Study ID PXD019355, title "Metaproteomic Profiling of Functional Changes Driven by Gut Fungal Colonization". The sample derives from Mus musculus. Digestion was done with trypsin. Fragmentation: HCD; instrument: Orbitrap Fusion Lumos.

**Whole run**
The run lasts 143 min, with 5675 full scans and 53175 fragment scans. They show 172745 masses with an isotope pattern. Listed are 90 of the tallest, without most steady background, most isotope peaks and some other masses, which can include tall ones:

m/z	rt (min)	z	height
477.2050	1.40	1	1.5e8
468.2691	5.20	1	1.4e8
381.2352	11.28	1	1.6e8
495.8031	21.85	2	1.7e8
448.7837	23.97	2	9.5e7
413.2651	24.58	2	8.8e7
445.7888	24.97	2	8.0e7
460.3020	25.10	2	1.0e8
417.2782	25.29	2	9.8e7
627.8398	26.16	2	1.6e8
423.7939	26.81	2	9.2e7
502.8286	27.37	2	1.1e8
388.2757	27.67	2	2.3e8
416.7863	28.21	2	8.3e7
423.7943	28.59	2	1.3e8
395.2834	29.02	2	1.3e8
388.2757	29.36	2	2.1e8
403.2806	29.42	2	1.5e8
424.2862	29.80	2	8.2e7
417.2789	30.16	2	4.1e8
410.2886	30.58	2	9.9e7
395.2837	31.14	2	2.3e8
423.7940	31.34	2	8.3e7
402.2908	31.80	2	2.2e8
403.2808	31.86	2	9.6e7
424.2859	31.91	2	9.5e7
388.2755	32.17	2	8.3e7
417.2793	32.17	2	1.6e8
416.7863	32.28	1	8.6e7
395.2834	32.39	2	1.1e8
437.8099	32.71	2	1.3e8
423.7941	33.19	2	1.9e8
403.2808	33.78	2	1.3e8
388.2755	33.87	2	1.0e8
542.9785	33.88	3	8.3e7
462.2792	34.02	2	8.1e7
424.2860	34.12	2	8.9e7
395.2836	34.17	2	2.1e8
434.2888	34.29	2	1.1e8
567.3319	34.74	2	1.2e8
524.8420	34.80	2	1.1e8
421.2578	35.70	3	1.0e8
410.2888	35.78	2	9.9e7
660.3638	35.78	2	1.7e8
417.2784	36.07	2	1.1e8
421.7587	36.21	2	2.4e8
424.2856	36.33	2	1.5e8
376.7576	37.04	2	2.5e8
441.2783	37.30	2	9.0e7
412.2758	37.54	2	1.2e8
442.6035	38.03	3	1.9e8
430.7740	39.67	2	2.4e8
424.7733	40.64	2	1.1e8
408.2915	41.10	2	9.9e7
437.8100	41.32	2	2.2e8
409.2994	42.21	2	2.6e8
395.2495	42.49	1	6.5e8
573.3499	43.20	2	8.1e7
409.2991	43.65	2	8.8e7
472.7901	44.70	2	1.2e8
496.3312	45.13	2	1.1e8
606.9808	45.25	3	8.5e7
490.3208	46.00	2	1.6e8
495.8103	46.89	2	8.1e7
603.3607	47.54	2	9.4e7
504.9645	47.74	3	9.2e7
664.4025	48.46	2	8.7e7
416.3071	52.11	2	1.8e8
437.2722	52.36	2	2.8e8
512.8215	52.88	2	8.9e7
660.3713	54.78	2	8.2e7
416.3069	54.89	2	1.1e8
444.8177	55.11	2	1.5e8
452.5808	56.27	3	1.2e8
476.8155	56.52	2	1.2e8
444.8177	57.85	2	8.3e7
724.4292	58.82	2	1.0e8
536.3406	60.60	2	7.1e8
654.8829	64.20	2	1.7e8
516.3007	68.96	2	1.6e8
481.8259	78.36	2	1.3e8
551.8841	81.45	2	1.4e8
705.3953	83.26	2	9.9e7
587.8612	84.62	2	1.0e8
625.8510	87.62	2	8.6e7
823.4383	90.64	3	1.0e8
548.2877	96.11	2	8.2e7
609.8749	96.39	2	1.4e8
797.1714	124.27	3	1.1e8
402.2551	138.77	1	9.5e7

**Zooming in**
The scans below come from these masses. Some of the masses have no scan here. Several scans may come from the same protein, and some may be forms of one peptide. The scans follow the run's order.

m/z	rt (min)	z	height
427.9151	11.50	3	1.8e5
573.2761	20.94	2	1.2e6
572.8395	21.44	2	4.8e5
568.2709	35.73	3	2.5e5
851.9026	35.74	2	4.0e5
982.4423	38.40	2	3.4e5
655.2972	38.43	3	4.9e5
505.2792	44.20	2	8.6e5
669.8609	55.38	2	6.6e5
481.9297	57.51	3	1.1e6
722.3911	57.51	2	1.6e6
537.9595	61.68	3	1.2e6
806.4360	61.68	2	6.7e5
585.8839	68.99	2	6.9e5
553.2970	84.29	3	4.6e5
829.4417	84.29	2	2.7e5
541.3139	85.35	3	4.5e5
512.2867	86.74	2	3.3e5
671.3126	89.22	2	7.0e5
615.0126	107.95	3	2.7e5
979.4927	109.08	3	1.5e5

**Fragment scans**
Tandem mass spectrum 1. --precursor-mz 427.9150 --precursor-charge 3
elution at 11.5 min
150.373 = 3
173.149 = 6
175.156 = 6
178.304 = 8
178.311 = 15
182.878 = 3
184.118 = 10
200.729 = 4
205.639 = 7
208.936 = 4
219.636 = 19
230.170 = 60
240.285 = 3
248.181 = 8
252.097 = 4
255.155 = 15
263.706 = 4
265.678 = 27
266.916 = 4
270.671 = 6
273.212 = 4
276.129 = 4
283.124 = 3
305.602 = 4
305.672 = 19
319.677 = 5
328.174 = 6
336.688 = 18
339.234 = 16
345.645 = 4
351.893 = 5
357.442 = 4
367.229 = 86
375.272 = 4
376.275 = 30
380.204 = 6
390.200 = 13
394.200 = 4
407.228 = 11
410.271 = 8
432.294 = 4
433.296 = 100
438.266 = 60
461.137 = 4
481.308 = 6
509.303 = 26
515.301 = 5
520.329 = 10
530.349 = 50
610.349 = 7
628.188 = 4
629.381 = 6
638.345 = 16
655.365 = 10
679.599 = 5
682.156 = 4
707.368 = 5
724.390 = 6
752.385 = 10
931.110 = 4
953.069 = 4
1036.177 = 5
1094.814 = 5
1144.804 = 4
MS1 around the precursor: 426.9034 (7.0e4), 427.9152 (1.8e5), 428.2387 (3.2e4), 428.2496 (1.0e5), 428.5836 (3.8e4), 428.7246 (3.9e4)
Likeliest peptide: (tmt)-HAAENPGK(tmt) (prob. 0.99)
Peak assignments: 184.118 (b1^2+), 219.636 (b2^2+), 230.170 (tag ion), 255.155 (b3^2+), 265.678 (y3^2+), 319.677 (b4^2+), 339.234 (a1), 367.229 (b1), 376.275 (y1), 410.271 (a2), 433.296 (y2), 438.266 (b2), 481.308 (a3), 509.303 (b3), 530.349 (y3), 610.349 (a4), 638.345 (b4), 724.390 (a5), 752.385 (b5)

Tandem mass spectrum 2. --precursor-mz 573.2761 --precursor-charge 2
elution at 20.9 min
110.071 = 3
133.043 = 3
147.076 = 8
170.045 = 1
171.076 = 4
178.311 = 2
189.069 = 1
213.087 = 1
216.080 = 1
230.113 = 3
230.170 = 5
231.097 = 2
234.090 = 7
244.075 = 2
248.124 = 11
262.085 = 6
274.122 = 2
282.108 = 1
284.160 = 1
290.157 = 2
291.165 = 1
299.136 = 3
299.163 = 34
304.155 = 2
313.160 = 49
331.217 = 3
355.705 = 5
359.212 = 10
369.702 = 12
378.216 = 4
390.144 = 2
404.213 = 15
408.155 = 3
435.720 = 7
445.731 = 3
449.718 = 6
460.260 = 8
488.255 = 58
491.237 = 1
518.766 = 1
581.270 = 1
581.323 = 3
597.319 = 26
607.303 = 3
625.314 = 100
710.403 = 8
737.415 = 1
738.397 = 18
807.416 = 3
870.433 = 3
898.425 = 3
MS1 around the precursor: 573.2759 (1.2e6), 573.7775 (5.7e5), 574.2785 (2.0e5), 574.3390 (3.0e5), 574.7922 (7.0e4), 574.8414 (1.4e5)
Likeliest peptide: (tmt)-EEHLC(cam)TQ (prob. 0.99)
Peak assignments: 110.071 (imm H), 133.043 (imm C(cam)), 147.076 (y1), 230.113 (y2-H2O), 230.170 (tag ion), 231.097 (y2-NH3), 234.090 (internal-C(cam)T-CO), 244.075 (internal-C(cam)T-H2O), 248.124 (y2), 262.085 (internal-C(cam)T), 274.122 (internal-LC(cam)), 331.217 (a1), 359.212 (b1), 369.702 (b4^2+), 390.144 (y3-H2O), 408.155 (y3), 449.718 (b5^2+), 460.260 (a2), 488.255 (b2), 491.237 (b6-H2O^2+), 597.319 (a3), 607.303 (b3-H2O), 625.314 (b3), 710.403 (a4), 738.397 (b4), 870.433 (a5), 898.425 (b5)

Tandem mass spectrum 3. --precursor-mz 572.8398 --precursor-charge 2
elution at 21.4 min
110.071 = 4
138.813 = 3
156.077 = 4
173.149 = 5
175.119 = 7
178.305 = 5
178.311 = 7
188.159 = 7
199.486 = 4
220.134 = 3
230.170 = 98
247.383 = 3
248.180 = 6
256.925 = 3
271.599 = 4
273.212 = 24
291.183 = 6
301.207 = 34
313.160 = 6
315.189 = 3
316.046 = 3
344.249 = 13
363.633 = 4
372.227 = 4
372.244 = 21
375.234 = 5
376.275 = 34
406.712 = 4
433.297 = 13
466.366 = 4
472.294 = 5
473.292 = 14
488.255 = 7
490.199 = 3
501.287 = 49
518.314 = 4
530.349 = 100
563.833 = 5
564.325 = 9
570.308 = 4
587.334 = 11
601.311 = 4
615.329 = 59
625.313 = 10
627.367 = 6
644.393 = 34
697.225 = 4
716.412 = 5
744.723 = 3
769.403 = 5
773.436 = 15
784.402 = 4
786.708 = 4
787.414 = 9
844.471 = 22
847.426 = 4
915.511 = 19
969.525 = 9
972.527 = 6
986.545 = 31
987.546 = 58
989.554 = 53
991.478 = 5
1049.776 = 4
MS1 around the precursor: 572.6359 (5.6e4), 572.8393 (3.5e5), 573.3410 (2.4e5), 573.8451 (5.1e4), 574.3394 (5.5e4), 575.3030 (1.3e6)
Compared with scan 1, this peptide measures about 137.06 Da lighter. Recurring here: scan 1's y1, y2 and y3. Shifted by that mass: that scan's b2 to 301.207 (b1 here), b3 to 372.244 (b2 here), b4 to 501.287 (b3 here), b5 to 615.329 (b4 here).
Likeliest peptide: (tmt)-AAENPGK(tmt) (prob. 0.99)
Peak assignments: 230.170 (tag ion), 273.212 (a1), 301.207 (b1), 344.249 (a2), 372.244 (b2), 376.275 (y1), 433.297 (y2), 473.292 (a3), 501.287 (b3), 530.349 (y3), 563.833 (precursor-H2O^2+), 564.325 (precursor-NH3^2+), 587.334 (a4), 615.329 (b4), 627.367 (y4-NH3), 644.393 (y4), 769.403 (b6), 773.436 (y5), 844.471 (y6)

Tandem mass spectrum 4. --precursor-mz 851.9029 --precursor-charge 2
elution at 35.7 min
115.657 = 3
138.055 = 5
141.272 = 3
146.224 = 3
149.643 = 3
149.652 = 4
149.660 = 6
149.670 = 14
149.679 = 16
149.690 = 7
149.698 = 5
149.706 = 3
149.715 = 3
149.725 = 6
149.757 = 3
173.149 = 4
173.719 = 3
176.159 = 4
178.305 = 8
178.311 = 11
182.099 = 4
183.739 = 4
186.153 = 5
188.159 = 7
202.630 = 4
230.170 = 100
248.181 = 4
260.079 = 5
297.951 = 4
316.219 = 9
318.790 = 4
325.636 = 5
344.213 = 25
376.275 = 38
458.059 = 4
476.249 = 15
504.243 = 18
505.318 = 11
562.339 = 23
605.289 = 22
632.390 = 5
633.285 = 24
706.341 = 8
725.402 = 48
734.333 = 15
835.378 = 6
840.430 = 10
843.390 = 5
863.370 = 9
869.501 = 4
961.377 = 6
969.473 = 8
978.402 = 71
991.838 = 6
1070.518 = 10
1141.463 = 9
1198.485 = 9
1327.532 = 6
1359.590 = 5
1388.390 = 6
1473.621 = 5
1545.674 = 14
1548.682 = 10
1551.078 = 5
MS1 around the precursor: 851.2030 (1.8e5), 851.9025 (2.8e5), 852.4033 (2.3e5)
Likeliest peptide: (tmt)-NC(cam)ETEDYGEK(tmt) (prob. 0.99)
Peak assignments: 230.170 (tag ion), 316.219 (a1), 344.213 (b1), 376.275 (y1), 476.249 (a2), 504.243 (b2), 505.318 (y2), 562.339 (y3), 605.289 (a3), 633.285 (b3), 706.341 (a4), 725.402 (y4), 734.333 (b4), 835.378 (a5), 840.430 (y5), 843.390 (precursor-NH3^2+), 863.370 (b5), 961.377 (b6-NH3), 969.473 (y6), 978.402 (b6), 1070.518 (y7), 1141.463 (b7), 1198.485 (b8), 1327.532 (b9), 1359.590 (y9)

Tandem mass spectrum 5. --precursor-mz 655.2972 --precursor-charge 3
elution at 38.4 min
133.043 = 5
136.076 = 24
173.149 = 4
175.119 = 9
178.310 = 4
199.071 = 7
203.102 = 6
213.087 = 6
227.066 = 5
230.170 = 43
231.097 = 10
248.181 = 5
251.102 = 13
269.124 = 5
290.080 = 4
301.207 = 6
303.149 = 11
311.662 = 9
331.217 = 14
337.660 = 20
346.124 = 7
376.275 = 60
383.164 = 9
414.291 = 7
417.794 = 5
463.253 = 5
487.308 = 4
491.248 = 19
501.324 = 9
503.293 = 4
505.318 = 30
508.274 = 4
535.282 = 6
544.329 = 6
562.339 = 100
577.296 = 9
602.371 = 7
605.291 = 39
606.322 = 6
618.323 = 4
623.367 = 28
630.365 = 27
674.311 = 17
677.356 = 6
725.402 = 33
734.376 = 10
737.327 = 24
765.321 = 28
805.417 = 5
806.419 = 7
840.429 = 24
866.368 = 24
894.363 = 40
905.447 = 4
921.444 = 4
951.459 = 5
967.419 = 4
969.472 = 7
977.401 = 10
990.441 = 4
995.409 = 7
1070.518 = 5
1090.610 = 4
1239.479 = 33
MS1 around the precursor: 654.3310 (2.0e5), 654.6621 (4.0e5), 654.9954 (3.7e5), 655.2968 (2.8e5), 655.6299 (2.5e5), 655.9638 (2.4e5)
Against scan 4, the neutral mass is about 261.08 Da heavier. The peaks in common include scan 4's y1, y2, y3, y4, y5, y6 and y7. Moved by the same mass: that scan's b1 to 605.291 (b3 here), b2 to 765.321 (b4 here), b3 to 894.363 (b5 here), b4 to 995.409 (b6 here), b6 to 1239.479 (b8 here).
Likeliest peptide: (tmt)-TC(cam)NC(cam)ETEDYGEK(tmt) (prob. 0.99)
Peak assignments: 133.043 (imm C(cam)), 136.076 (imm Y), 203.102 (internal-ET-CO), 213.087 (internal-ET-H2O), 230.170 (tag ion), 231.097 (internal-ET), 290.080 (internal-C(cam)E), 331.217 (b1), 346.124 (internal-TED), 376.275 (y1), 463.253 (a2), 487.308 (y2-H2O), 491.248 (b2), 505.318 (y2), 544.329 (y3-H2O), 562.339 (y3), 577.296 (a3), 605.291 (b3), 725.402 (y4), 737.327 (y10^2+), 765.321 (b4), 840.429 (y5), 866.368 (a5), 894.363 (b5), 951.459 (y6-H2O), 967.419 (a6), 969.472 (y6), 977.401 (b6-H2O), 995.409 (b6), 1070.518 (y7), 1239.479 (b8)

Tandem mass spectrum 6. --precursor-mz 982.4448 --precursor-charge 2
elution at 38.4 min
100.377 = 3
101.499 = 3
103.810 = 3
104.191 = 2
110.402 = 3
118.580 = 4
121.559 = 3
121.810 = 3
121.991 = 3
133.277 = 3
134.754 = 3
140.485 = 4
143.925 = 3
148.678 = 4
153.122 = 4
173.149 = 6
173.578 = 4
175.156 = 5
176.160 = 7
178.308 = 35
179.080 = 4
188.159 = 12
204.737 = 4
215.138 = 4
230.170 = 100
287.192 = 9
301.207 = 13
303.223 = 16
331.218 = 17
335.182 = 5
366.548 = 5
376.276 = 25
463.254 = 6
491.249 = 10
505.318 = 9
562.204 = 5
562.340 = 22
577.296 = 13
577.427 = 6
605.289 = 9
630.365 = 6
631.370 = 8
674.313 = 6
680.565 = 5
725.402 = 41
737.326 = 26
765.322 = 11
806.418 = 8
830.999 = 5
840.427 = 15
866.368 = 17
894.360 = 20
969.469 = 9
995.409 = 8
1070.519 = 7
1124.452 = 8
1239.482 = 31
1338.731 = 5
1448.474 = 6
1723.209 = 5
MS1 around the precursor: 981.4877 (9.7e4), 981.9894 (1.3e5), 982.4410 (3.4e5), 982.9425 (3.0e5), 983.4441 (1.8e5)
The same neutral mass as scan 5, at another charge and at about the same time. Recurring here: that scan's y1, y2, y3, y4, y5, y6, y7 and y10^2+.
Likeliest peptide: (tmt)-TC(cam)NC(cam)ETEDYGEK(tmt) (prob. 0.99)
Peak assignments: 230.170 (tag ion), 303.223 (a1), 331.218 (b1), 376.276 (y1), 463.254 (a2), 491.249 (b2), 505.318 (y2), 562.340 (y3), 577.296 (a3), 605.289 (b3), 725.402 (y4), 737.326 (y10^2+), 765.322 (b4), 840.427 (y5), 866.368 (a5), 894.360 (b5), 969.469 (y6), 995.409 (b6), 1070.519 (y7), 1124.452 (b7), 1239.482 (b8)

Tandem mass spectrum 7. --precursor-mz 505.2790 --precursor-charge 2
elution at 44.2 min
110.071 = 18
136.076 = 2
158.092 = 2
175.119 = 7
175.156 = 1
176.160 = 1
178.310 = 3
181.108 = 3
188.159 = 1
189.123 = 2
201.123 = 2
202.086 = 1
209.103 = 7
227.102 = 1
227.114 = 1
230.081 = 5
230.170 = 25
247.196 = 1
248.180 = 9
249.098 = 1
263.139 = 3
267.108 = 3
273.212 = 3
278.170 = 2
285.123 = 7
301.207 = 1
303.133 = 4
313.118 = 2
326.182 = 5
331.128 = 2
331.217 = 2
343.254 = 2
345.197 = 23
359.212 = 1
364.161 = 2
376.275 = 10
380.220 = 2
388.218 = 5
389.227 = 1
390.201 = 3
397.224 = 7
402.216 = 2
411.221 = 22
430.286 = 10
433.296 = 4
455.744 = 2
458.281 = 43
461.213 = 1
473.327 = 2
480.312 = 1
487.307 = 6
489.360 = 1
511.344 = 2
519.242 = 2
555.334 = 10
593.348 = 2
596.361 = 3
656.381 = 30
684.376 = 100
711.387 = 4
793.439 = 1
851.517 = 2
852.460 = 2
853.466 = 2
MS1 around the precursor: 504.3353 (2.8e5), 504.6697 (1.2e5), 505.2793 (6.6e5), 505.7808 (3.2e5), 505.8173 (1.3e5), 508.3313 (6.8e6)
Likeliest peptide: (tmt)-DLPEHAV (prob. 0.80); anything else (prob. 0.20)
Peak assignments: 110.071 (imm H), 181.108 (internal-HA-CO), 189.123 (y2), 209.103 (internal-HA), 227.102 (internal-PE), 230.170 (tag ion), 249.098 (internal-EH-H2O), 267.108 (internal-EH), 326.182 (y3), 345.197 (b1), 364.161 (internal-PEH), 402.216 (b5-H2O^2+), 411.221 (b5^2+), 430.286 (a2), 458.281 (b2), 555.334 (b3), 656.381 (a4), 684.376 (b4)

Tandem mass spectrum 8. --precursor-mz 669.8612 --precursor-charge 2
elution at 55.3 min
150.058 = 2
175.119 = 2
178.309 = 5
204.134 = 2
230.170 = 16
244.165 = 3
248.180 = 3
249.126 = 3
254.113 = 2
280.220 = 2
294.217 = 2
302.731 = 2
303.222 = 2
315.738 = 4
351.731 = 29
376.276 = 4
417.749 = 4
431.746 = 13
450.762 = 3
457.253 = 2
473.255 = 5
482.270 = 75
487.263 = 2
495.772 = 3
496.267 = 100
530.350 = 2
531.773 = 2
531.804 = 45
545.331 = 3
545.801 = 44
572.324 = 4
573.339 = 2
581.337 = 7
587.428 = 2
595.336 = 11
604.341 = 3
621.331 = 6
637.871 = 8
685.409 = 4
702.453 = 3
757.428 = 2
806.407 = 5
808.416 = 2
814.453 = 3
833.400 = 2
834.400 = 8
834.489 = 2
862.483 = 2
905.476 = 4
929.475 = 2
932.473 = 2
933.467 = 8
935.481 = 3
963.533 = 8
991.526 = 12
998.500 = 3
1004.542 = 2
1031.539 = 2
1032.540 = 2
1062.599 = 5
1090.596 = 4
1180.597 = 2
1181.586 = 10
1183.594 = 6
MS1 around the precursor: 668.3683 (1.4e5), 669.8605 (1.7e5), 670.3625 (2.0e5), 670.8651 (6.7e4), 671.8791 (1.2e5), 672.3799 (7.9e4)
Likeliest peptide: (tmt)-K(tmt)DC(cam)EVVM (prob. 0.98)
Peak assignments: 150.058 (y1), 230.170 (tag ion), 249.126 (y2), 487.263 (b4-H2O^2+), 496.267 (b4^2+), 545.801 (b5^2+), 587.428 (b1), 595.336 (b6^2+), 702.453 (b2), 834.489 (a3), 862.483 (b3), 963.533 (a4), 991.526 (b4), 1062.599 (a5), 1090.596 (b5)

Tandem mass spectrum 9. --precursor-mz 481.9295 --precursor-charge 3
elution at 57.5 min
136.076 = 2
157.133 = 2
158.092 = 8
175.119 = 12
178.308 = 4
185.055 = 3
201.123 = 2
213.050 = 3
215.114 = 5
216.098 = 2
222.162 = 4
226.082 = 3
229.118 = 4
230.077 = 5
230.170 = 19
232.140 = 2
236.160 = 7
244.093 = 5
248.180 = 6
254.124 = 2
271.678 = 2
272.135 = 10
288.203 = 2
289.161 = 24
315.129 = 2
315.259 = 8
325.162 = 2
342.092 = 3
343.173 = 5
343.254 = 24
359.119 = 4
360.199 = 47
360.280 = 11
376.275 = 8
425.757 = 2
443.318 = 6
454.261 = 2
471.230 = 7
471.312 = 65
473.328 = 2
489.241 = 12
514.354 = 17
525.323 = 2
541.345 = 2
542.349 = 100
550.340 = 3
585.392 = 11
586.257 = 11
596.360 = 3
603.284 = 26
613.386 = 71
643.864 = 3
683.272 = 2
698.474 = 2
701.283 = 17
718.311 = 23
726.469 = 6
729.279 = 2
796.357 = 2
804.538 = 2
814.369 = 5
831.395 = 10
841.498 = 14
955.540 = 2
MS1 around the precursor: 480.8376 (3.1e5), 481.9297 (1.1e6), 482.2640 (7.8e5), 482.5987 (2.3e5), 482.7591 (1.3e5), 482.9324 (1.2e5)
Likeliest peptide: (tmt)-LQAALDNEAGGR (prob. 0.99)
Peak assignments: 158.092 (y1-NH3), 175.119 (y1), 201.123 (internal-LD-CO), 215.114 (y2-NH3), 216.098 (internal-NE-CO), 226.082 (internal-NE-H2O), 229.118 (internal-LD), 230.077 (internal-DN), 230.170 (tag ion), 232.140 (y2), 244.093 (internal-NE), 272.135 (y3-NH3), 289.161 (y3), 315.129 (internal-NEA), 315.259 (a1), 325.162 (y10^3+), 343.173 (y4-NH3), 343.254 (b1), 359.119 (internal-DNE), 360.199 (y4), 443.318 (a2), 471.230 (y5-H2O), 471.312 (b2), 489.241 (y5), 514.354 (a3), 525.323 (b3-NH3), 542.349 (b3), 585.392 (a4), 586.257 (y6-NH3), 596.360 (b4-NH3), 603.284 (y6), 613.386 (b4), 698.474 (a5), 701.283 (y7-NH3), 718.311 (y7), 726.469 (b5), 814.369 (y8-NH3), 831.395 (y8), 841.498 (b6), 955.540 (b7)

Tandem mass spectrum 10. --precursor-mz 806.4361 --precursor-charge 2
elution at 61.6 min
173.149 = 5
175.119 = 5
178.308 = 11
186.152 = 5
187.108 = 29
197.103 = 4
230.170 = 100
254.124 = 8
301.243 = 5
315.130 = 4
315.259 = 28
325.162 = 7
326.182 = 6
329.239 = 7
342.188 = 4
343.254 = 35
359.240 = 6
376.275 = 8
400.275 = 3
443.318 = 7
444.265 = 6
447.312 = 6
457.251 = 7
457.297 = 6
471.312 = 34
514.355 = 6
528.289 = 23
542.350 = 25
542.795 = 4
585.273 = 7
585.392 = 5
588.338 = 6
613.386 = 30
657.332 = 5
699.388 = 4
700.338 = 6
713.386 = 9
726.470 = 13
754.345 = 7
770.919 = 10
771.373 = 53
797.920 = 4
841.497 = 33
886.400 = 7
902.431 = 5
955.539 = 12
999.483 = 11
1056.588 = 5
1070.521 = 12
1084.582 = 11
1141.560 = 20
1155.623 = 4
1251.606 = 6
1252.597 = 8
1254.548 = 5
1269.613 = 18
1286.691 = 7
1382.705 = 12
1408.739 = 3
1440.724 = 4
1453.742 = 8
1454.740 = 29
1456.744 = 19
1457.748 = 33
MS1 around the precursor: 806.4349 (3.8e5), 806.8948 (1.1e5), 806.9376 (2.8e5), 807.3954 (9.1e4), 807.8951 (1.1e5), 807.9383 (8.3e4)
Relative to scan 9, this peptide measures about 168.09 Da heavier. The peaks in common include that scan's b1, b2, b3, b4, b5, b6 and b7. Shifted by that mass: scan 9's y3 to 457.251 (y5 here), y4 to 528.289 (y6 here), y5 to 657.332 (y7 here), y6 to 771.373 (y8 here), y7 to 886.400 (y9 here).
Likeliest peptide: (tmt)-LQAALDNEAGGRPA (prob. 0.99)
Peak assignments: 187.108 (y2), 230.170 (tag ion), 315.130 (internal-NEA), 315.259 (a1), 326.182 (y3-NH3), 342.188 (internal-AGGR), 343.254 (b1), 443.318 (a2), 457.251 (y5), 471.312 (b2), 514.355 (a3), 528.289 (y6), 542.350 (b3), 585.392 (a4), 613.386 (b4), 657.332 (y7), 713.386 (b12^2+), 726.470 (b5), 754.345 (y8-NH3), 771.373 (y8), 797.920 (precursor-NH3^2+), 841.497 (b6), 886.400 (y9), 955.539 (b7), 999.483 (y10), 1056.588 (a8), 1070.521 (y11), 1084.582 (b8), 1141.560 (y12), 1155.623 (b9), 1251.606 (y13-H2O), 1252.597 (y13-NH3), 1269.613 (y13), 1408.739 (b12-NH3)

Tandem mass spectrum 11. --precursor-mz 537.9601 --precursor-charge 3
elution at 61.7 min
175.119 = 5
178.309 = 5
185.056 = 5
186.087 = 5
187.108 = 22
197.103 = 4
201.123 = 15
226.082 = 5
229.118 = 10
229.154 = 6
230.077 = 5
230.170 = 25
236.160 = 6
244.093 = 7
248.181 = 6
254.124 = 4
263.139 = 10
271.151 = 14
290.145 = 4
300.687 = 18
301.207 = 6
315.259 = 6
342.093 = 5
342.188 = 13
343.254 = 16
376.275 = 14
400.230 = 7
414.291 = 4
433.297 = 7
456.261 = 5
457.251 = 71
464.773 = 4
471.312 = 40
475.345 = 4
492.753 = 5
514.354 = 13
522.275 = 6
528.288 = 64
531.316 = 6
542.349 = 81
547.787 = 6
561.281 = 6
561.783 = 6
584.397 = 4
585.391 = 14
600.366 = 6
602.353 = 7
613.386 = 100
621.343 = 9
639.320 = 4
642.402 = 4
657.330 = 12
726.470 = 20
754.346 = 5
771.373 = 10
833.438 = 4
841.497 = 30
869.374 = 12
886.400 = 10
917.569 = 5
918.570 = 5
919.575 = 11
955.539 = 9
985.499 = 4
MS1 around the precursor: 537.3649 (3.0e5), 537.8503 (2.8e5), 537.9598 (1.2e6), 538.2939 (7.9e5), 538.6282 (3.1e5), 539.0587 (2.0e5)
Same neutral mass as scan 10, in a different charge state and at about the same time. Recurring here: scan 10's b6, b7, y2, y5, y6, y7, y8 and y9.
Likeliest peptide: (tmt)-LQAALDNEAGGRPA (prob. 0.99)
Peak assignments: 186.087 (internal-AGG), 187.108 (y2), 201.123 (internal-LD-CO), 226.082 (internal-NE-H2O), 229.118 (internal-LD), 230.077 (internal-DN), 230.170 (tag ion), 244.093 (internal-NE), 271.151 (internal-GGR), 315.259 (a1), 342.188 (internal-AGGR), 343.254 (b1), 400.230 (y4), 457.251 (y5), 471.312 (b2), 514.354 (a3), 528.288 (y6), 542.349 (b3), 585.391 (a4), 613.386 (b4), 639.320 (y7-H2O), 657.330 (y7), 726.470 (b5), 754.346 (y8-NH3), 771.373 (y8), 841.497 (b6), 869.374 (y9-NH3), 886.400 (y9), 955.539 (b7)

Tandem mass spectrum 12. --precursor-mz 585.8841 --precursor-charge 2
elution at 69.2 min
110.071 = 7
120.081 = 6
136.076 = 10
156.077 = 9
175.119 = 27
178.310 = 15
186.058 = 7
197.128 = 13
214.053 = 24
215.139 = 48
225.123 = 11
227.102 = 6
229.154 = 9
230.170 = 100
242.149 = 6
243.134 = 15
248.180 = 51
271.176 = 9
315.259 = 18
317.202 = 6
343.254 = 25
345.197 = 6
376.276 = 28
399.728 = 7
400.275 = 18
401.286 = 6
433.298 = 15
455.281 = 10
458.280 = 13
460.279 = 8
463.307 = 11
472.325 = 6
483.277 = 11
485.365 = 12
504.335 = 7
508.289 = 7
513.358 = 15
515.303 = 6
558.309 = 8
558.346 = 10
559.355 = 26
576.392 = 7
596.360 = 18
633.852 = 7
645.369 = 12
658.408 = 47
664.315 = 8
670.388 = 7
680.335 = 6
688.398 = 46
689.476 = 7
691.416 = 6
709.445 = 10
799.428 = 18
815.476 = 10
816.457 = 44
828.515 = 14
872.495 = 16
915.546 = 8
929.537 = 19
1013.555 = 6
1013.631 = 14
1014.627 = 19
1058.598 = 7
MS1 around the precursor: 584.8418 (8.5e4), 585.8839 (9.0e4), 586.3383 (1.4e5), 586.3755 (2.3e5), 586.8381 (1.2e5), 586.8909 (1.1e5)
Likeliest peptide: (tmt)-IGLPGAGK(tmt) (prob. 0.99)
Peak assignments: 230.170 (tag ion), 315.259 (a1), 343.254 (b1), 376.276 (y1), 400.275 (b2), 433.298 (y2), 485.365 (a3), 504.335 (y3), 513.358 (b3), 658.408 (y5), 828.515 (y7)

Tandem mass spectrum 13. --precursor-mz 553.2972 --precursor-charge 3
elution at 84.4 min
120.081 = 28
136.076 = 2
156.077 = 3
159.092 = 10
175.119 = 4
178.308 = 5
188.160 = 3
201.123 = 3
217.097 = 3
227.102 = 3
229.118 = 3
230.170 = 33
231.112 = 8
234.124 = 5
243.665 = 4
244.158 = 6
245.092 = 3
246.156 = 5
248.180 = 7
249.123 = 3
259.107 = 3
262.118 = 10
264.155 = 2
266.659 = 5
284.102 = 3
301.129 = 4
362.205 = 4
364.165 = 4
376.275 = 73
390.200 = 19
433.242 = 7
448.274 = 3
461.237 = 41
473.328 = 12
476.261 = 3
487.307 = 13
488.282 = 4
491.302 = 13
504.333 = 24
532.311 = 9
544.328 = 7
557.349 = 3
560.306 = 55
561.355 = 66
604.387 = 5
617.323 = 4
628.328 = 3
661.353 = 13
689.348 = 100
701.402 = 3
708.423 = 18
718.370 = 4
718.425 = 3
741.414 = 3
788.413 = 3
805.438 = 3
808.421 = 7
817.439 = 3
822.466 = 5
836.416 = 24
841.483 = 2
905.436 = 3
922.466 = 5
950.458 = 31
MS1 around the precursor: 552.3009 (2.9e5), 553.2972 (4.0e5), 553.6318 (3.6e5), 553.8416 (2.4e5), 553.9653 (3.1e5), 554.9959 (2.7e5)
Likeliest peptide: (tmt)-C(cam)AVEFNFGQK(tmt) (prob. 0.99)
Peak assignments: 120.081 (imm F), 201.123 (internal-VE-CO), 229.118 (internal-VE), 230.170 (tag ion), 234.124 (internal-FN-CO), 244.158 (y2-NH3^2+), 262.118 (internal-FN), 362.205 (a1), 376.275 (y1), 390.200 (b1), 433.242 (a2), 461.237 (b2), 487.307 (y2-NH3), 504.333 (y2), 532.311 (a3), 544.328 (y3-NH3), 560.306 (b3), 561.355 (y3), 661.353 (a4), 689.348 (b4), 708.423 (y4), 805.438 (y5-NH3), 808.421 (a5), 822.466 (y5), 836.416 (b5), 922.466 (a6), 950.458 (b6)

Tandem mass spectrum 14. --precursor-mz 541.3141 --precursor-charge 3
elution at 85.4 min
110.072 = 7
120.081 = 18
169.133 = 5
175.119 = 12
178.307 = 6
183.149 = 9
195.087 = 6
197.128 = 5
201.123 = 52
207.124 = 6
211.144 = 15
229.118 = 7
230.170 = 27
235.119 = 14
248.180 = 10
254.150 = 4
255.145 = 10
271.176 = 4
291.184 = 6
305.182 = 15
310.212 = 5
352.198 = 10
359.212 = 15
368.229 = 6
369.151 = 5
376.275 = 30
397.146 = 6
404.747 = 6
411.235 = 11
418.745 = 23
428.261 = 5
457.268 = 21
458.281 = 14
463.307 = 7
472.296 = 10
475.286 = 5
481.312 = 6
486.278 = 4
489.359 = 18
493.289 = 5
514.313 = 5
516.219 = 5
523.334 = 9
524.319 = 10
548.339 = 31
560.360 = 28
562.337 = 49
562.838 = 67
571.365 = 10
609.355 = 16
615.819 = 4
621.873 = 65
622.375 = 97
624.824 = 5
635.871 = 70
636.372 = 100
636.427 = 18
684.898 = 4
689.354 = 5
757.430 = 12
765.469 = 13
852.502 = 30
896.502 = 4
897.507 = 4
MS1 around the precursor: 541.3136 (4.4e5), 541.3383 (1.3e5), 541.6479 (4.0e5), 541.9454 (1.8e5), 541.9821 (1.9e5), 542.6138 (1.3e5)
Likeliest peptide: (tmt)-EVLADRPLFPHV (prob. 0.99)
Peak assignments: 110.072 (imm H), 120.081 (imm F), 230.170 (tag ion), 255.145 (y2), 352.198 (y3), 359.212 (b1), 457.268 (b6^2+), 458.281 (b2), 514.313 (internal-RPLF), 562.337 (b8^2+), 562.838 (b8^2+ M+1), 571.365 (b3), 635.871 (b9^2+), 636.372 (b9^2+ M+1), 757.430 (b5), 896.502 (b6-NH3), 897.507 (b6-NH3 M+1)

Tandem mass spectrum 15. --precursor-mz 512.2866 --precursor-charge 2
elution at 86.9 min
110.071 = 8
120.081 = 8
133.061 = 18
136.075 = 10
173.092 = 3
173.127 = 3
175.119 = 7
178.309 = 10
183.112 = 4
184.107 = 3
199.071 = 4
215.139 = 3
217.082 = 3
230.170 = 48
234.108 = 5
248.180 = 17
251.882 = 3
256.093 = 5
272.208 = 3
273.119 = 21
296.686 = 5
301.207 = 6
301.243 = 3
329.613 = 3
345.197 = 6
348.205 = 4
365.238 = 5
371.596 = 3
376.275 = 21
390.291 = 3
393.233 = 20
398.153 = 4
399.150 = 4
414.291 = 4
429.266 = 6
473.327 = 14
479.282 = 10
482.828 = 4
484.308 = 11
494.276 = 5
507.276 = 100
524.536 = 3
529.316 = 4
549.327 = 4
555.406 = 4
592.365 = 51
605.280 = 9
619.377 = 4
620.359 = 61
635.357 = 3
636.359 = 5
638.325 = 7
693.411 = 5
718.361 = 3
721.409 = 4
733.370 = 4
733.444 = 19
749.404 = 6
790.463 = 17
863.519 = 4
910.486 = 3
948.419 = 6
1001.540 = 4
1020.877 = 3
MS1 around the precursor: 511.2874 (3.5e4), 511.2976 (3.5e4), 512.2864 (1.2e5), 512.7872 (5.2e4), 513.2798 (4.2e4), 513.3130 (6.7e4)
Likeliest peptide: (tmt)-YNILGTN (prob. 0.98)
Peak assignments: 133.061 (y1), 136.075 (imm Y), 217.082 (y2-NH3), 230.170 (tag ion), 234.108 (y2), 273.119 (y3-H2O), 365.238 (a1), 393.233 (b1), 479.282 (a2), 507.276 (b2), 592.365 (a3), 620.359 (b3), 733.444 (b4), 790.463 (b5)

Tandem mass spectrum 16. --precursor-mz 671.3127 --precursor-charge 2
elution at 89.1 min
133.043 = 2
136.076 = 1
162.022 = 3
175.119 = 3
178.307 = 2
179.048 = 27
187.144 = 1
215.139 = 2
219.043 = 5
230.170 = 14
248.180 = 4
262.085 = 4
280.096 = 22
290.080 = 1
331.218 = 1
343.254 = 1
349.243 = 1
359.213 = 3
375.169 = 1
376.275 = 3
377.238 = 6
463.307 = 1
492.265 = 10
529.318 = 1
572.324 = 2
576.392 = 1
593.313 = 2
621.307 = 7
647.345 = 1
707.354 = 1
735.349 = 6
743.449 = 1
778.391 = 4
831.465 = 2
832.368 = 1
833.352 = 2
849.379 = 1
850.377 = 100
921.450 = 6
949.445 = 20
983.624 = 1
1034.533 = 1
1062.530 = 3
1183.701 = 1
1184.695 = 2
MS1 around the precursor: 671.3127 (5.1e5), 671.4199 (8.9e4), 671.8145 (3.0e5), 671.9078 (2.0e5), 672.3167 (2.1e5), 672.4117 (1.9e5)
Likeliest peptide: (tmt)-FDENDVITC(cam) (prob. 0.99)
Peak assignments: 133.043 (imm C(cam)), 179.048 (y1), 187.144 (internal-IT-CO), 215.139 (internal-IT), 230.170 (tag ion), 262.085 (y2-H2O), 280.096 (y2), 349.243 (a1), 375.169 (y3-H2O), 377.238 (b1), 492.265 (b2), 593.313 (a3), 621.307 (b3), 707.354 (a4), 735.349 (b4), 832.368 (b5-H2O), 833.352 (b5-NH3), 850.377 (b5), 921.450 (a6), 949.445 (b6), 1034.533 (a7), 1062.530 (b7)

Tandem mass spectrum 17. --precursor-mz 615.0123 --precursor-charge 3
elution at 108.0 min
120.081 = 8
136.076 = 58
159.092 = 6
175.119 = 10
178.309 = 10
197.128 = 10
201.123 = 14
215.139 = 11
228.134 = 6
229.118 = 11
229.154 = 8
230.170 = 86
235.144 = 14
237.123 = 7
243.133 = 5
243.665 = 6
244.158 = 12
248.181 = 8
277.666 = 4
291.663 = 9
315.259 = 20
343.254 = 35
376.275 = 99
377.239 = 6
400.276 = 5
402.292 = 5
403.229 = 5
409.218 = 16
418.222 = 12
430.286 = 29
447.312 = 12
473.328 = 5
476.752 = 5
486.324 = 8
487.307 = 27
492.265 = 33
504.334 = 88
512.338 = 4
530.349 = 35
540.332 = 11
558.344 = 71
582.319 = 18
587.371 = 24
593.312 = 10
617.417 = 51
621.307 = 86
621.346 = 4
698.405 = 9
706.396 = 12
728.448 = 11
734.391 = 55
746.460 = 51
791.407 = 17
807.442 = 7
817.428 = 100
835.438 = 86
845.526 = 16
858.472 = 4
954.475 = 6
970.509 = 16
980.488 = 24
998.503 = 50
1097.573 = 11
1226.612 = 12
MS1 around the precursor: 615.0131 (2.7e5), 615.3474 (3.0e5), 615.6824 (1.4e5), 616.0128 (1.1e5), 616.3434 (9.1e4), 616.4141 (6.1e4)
Likeliest peptide: (tmt)-FDEITYVELQK(tmt) (prob. 0.99)
Peak assignments: 120.081 (imm F), 136.076 (imm Y), 197.128 (internal-IT-H2O), 201.123 (internal-VE-CO), 215.139 (internal-IT), 229.118 (internal-VE), 230.170 (tag ion), 243.133 (internal-EI), 244.158 (y2-NH3^2+), 376.275 (y1), 377.239 (b1), 486.324 (y2-H2O), 487.307 (y2-NH3), 492.265 (b2), 504.334 (y2), 593.312 (a3), 617.417 (y3), 621.307 (b3), 706.396 (a4), 728.448 (y4-H2O), 734.391 (b4), 746.460 (y4), 807.442 (a5), 817.428 (b5-H2O), 835.438 (b5), 845.526 (y5), 970.509 (a6), 980.488 (b6-H2O), 998.503 (b6), 1097.573 (b7), 1226.612 (b8)

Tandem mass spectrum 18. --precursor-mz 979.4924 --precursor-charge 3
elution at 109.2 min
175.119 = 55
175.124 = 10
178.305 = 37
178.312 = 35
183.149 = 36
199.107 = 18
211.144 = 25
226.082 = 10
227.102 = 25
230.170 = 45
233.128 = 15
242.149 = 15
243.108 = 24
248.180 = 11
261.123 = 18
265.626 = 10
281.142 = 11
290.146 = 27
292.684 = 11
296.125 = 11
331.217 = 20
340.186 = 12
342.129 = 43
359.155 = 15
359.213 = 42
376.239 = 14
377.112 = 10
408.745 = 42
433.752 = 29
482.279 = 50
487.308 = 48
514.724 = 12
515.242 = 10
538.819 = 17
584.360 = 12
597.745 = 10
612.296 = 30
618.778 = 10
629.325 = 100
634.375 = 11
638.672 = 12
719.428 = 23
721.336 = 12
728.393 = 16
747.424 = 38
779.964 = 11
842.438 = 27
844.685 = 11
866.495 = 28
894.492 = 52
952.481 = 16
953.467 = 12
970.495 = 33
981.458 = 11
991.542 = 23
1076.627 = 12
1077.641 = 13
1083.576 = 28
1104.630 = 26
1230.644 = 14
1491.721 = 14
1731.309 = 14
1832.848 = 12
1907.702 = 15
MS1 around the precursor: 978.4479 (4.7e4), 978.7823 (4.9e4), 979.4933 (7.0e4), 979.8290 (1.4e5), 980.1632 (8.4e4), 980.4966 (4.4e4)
Likeliest peptide: EK(tmt)PYFPIPEDC(cam)TFIQNVPLEDR (prob. 0.98)
Peak assignments: 175.119 (y1), 183.149 (internal-PI-CO), 199.107 (internal-PE-CO), 211.144 (internal-PI), 227.102 (internal-PE), 230.170 (tag ion), 233.128 (internal-PY-CO), 242.149 (internal-IQ), 243.108 (internal-QN), 261.123 (internal-PY), 290.146 (y2), 292.684 (b3^2+), 340.186 (internal-IPE), 342.129 (internal-PED), 377.112 (internal-DC(cam)T), 487.308 (b2), 515.242 (y4-NH3), 584.360 (b3), 612.296 (y5-NH3), 629.325 (y5), 719.428 (a4), 728.393 (y6), 747.424 (b4), 842.438 (y7), 866.495 (a5), 894.492 (b5), 952.481 (y8-H2O), 953.467 (y8-NH3), 970.495 (y8), 991.542 (b6), 1076.627 (a7), 1083.576 (y9), 1104.630 (b7), 1230.644 (y10), 1491.721 (y12), 1832.848 (y15)

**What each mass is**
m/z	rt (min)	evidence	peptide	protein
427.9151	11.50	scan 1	(tmt)-HAAENPGK(tmt)	Hnrnpu
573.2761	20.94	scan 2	(tmt)-EEHLC(cam)TQ	Tpm3-rs7
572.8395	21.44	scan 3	(tmt)-AAENPGK(tmt)	Hnrnpu
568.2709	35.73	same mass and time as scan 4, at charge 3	(tmt)-NC(cam)ETEDYGEK(tmt)	Hnrnpu
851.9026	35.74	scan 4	(tmt)-NC(cam)ETEDYGEK(tmt)	Hnrnpu
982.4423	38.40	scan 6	(tmt)-TC(cam)NC(cam)ETEDYGEK(tmt)	Hnrnpu
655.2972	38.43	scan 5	(tmt)-TC(cam)NC(cam)ETEDYGEK(tmt)	Hnrnpu
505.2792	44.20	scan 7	(tmt)-DLPEHAV (uncertain)	Hnrnpu, if the peptide is right
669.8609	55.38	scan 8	(tmt)-K(tmt)DC(cam)EVVM	Hnrnpu
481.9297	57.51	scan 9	(tmt)-LQAALDNEAGGR	Hnrnpu
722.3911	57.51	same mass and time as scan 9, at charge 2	(tmt)-LQAALDNEAGGR	Hnrnpu
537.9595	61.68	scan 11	(tmt)-LQAALDNEAGGRPA	Hnrnpu
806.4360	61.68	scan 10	(tmt)-LQAALDNEAGGRPA	Hnrnpu
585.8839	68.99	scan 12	(tmt)-IGLPGAGK(tmt)	Hnrnpu
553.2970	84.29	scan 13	(tmt)-C(cam)AVEFNFGQK(tmt)	Hnrnpu
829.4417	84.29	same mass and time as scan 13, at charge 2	(tmt)-C(cam)AVEFNFGQK(tmt)	Hnrnpu
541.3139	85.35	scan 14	(tmt)-EVLADRPLFPHV	Hnrnpu
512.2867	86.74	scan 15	(tmt)-YNILGTN	Hnrnpu (or a close relative)
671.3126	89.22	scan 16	(tmt)-FDENDVITC(cam)	Hnrnpu
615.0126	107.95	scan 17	(tmt)-FDEITYVELQK(tmt)	Hnrnpu
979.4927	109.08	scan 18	EK(tmt)PYFPIPEDC(cam)TFIQNVPLEDR	Hnrnpu

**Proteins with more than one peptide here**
- Scans 1, 3, 4, 5, 6, 8, 9, 10, 11, 12, 13, 14, 15, 16, 17 and 18: 14 peptides of Heterogeneous nuclear ribonucleoprotein U (Hnrnpu, Q8VEK3). These scans cover residues 38-51, 364-384, 413-424, 429-460, 471-477, 479-486, 493-507 and 625-635 of its 800 residues. 1 of the peptides could also come from a close relative. Scan 7 may belong here too.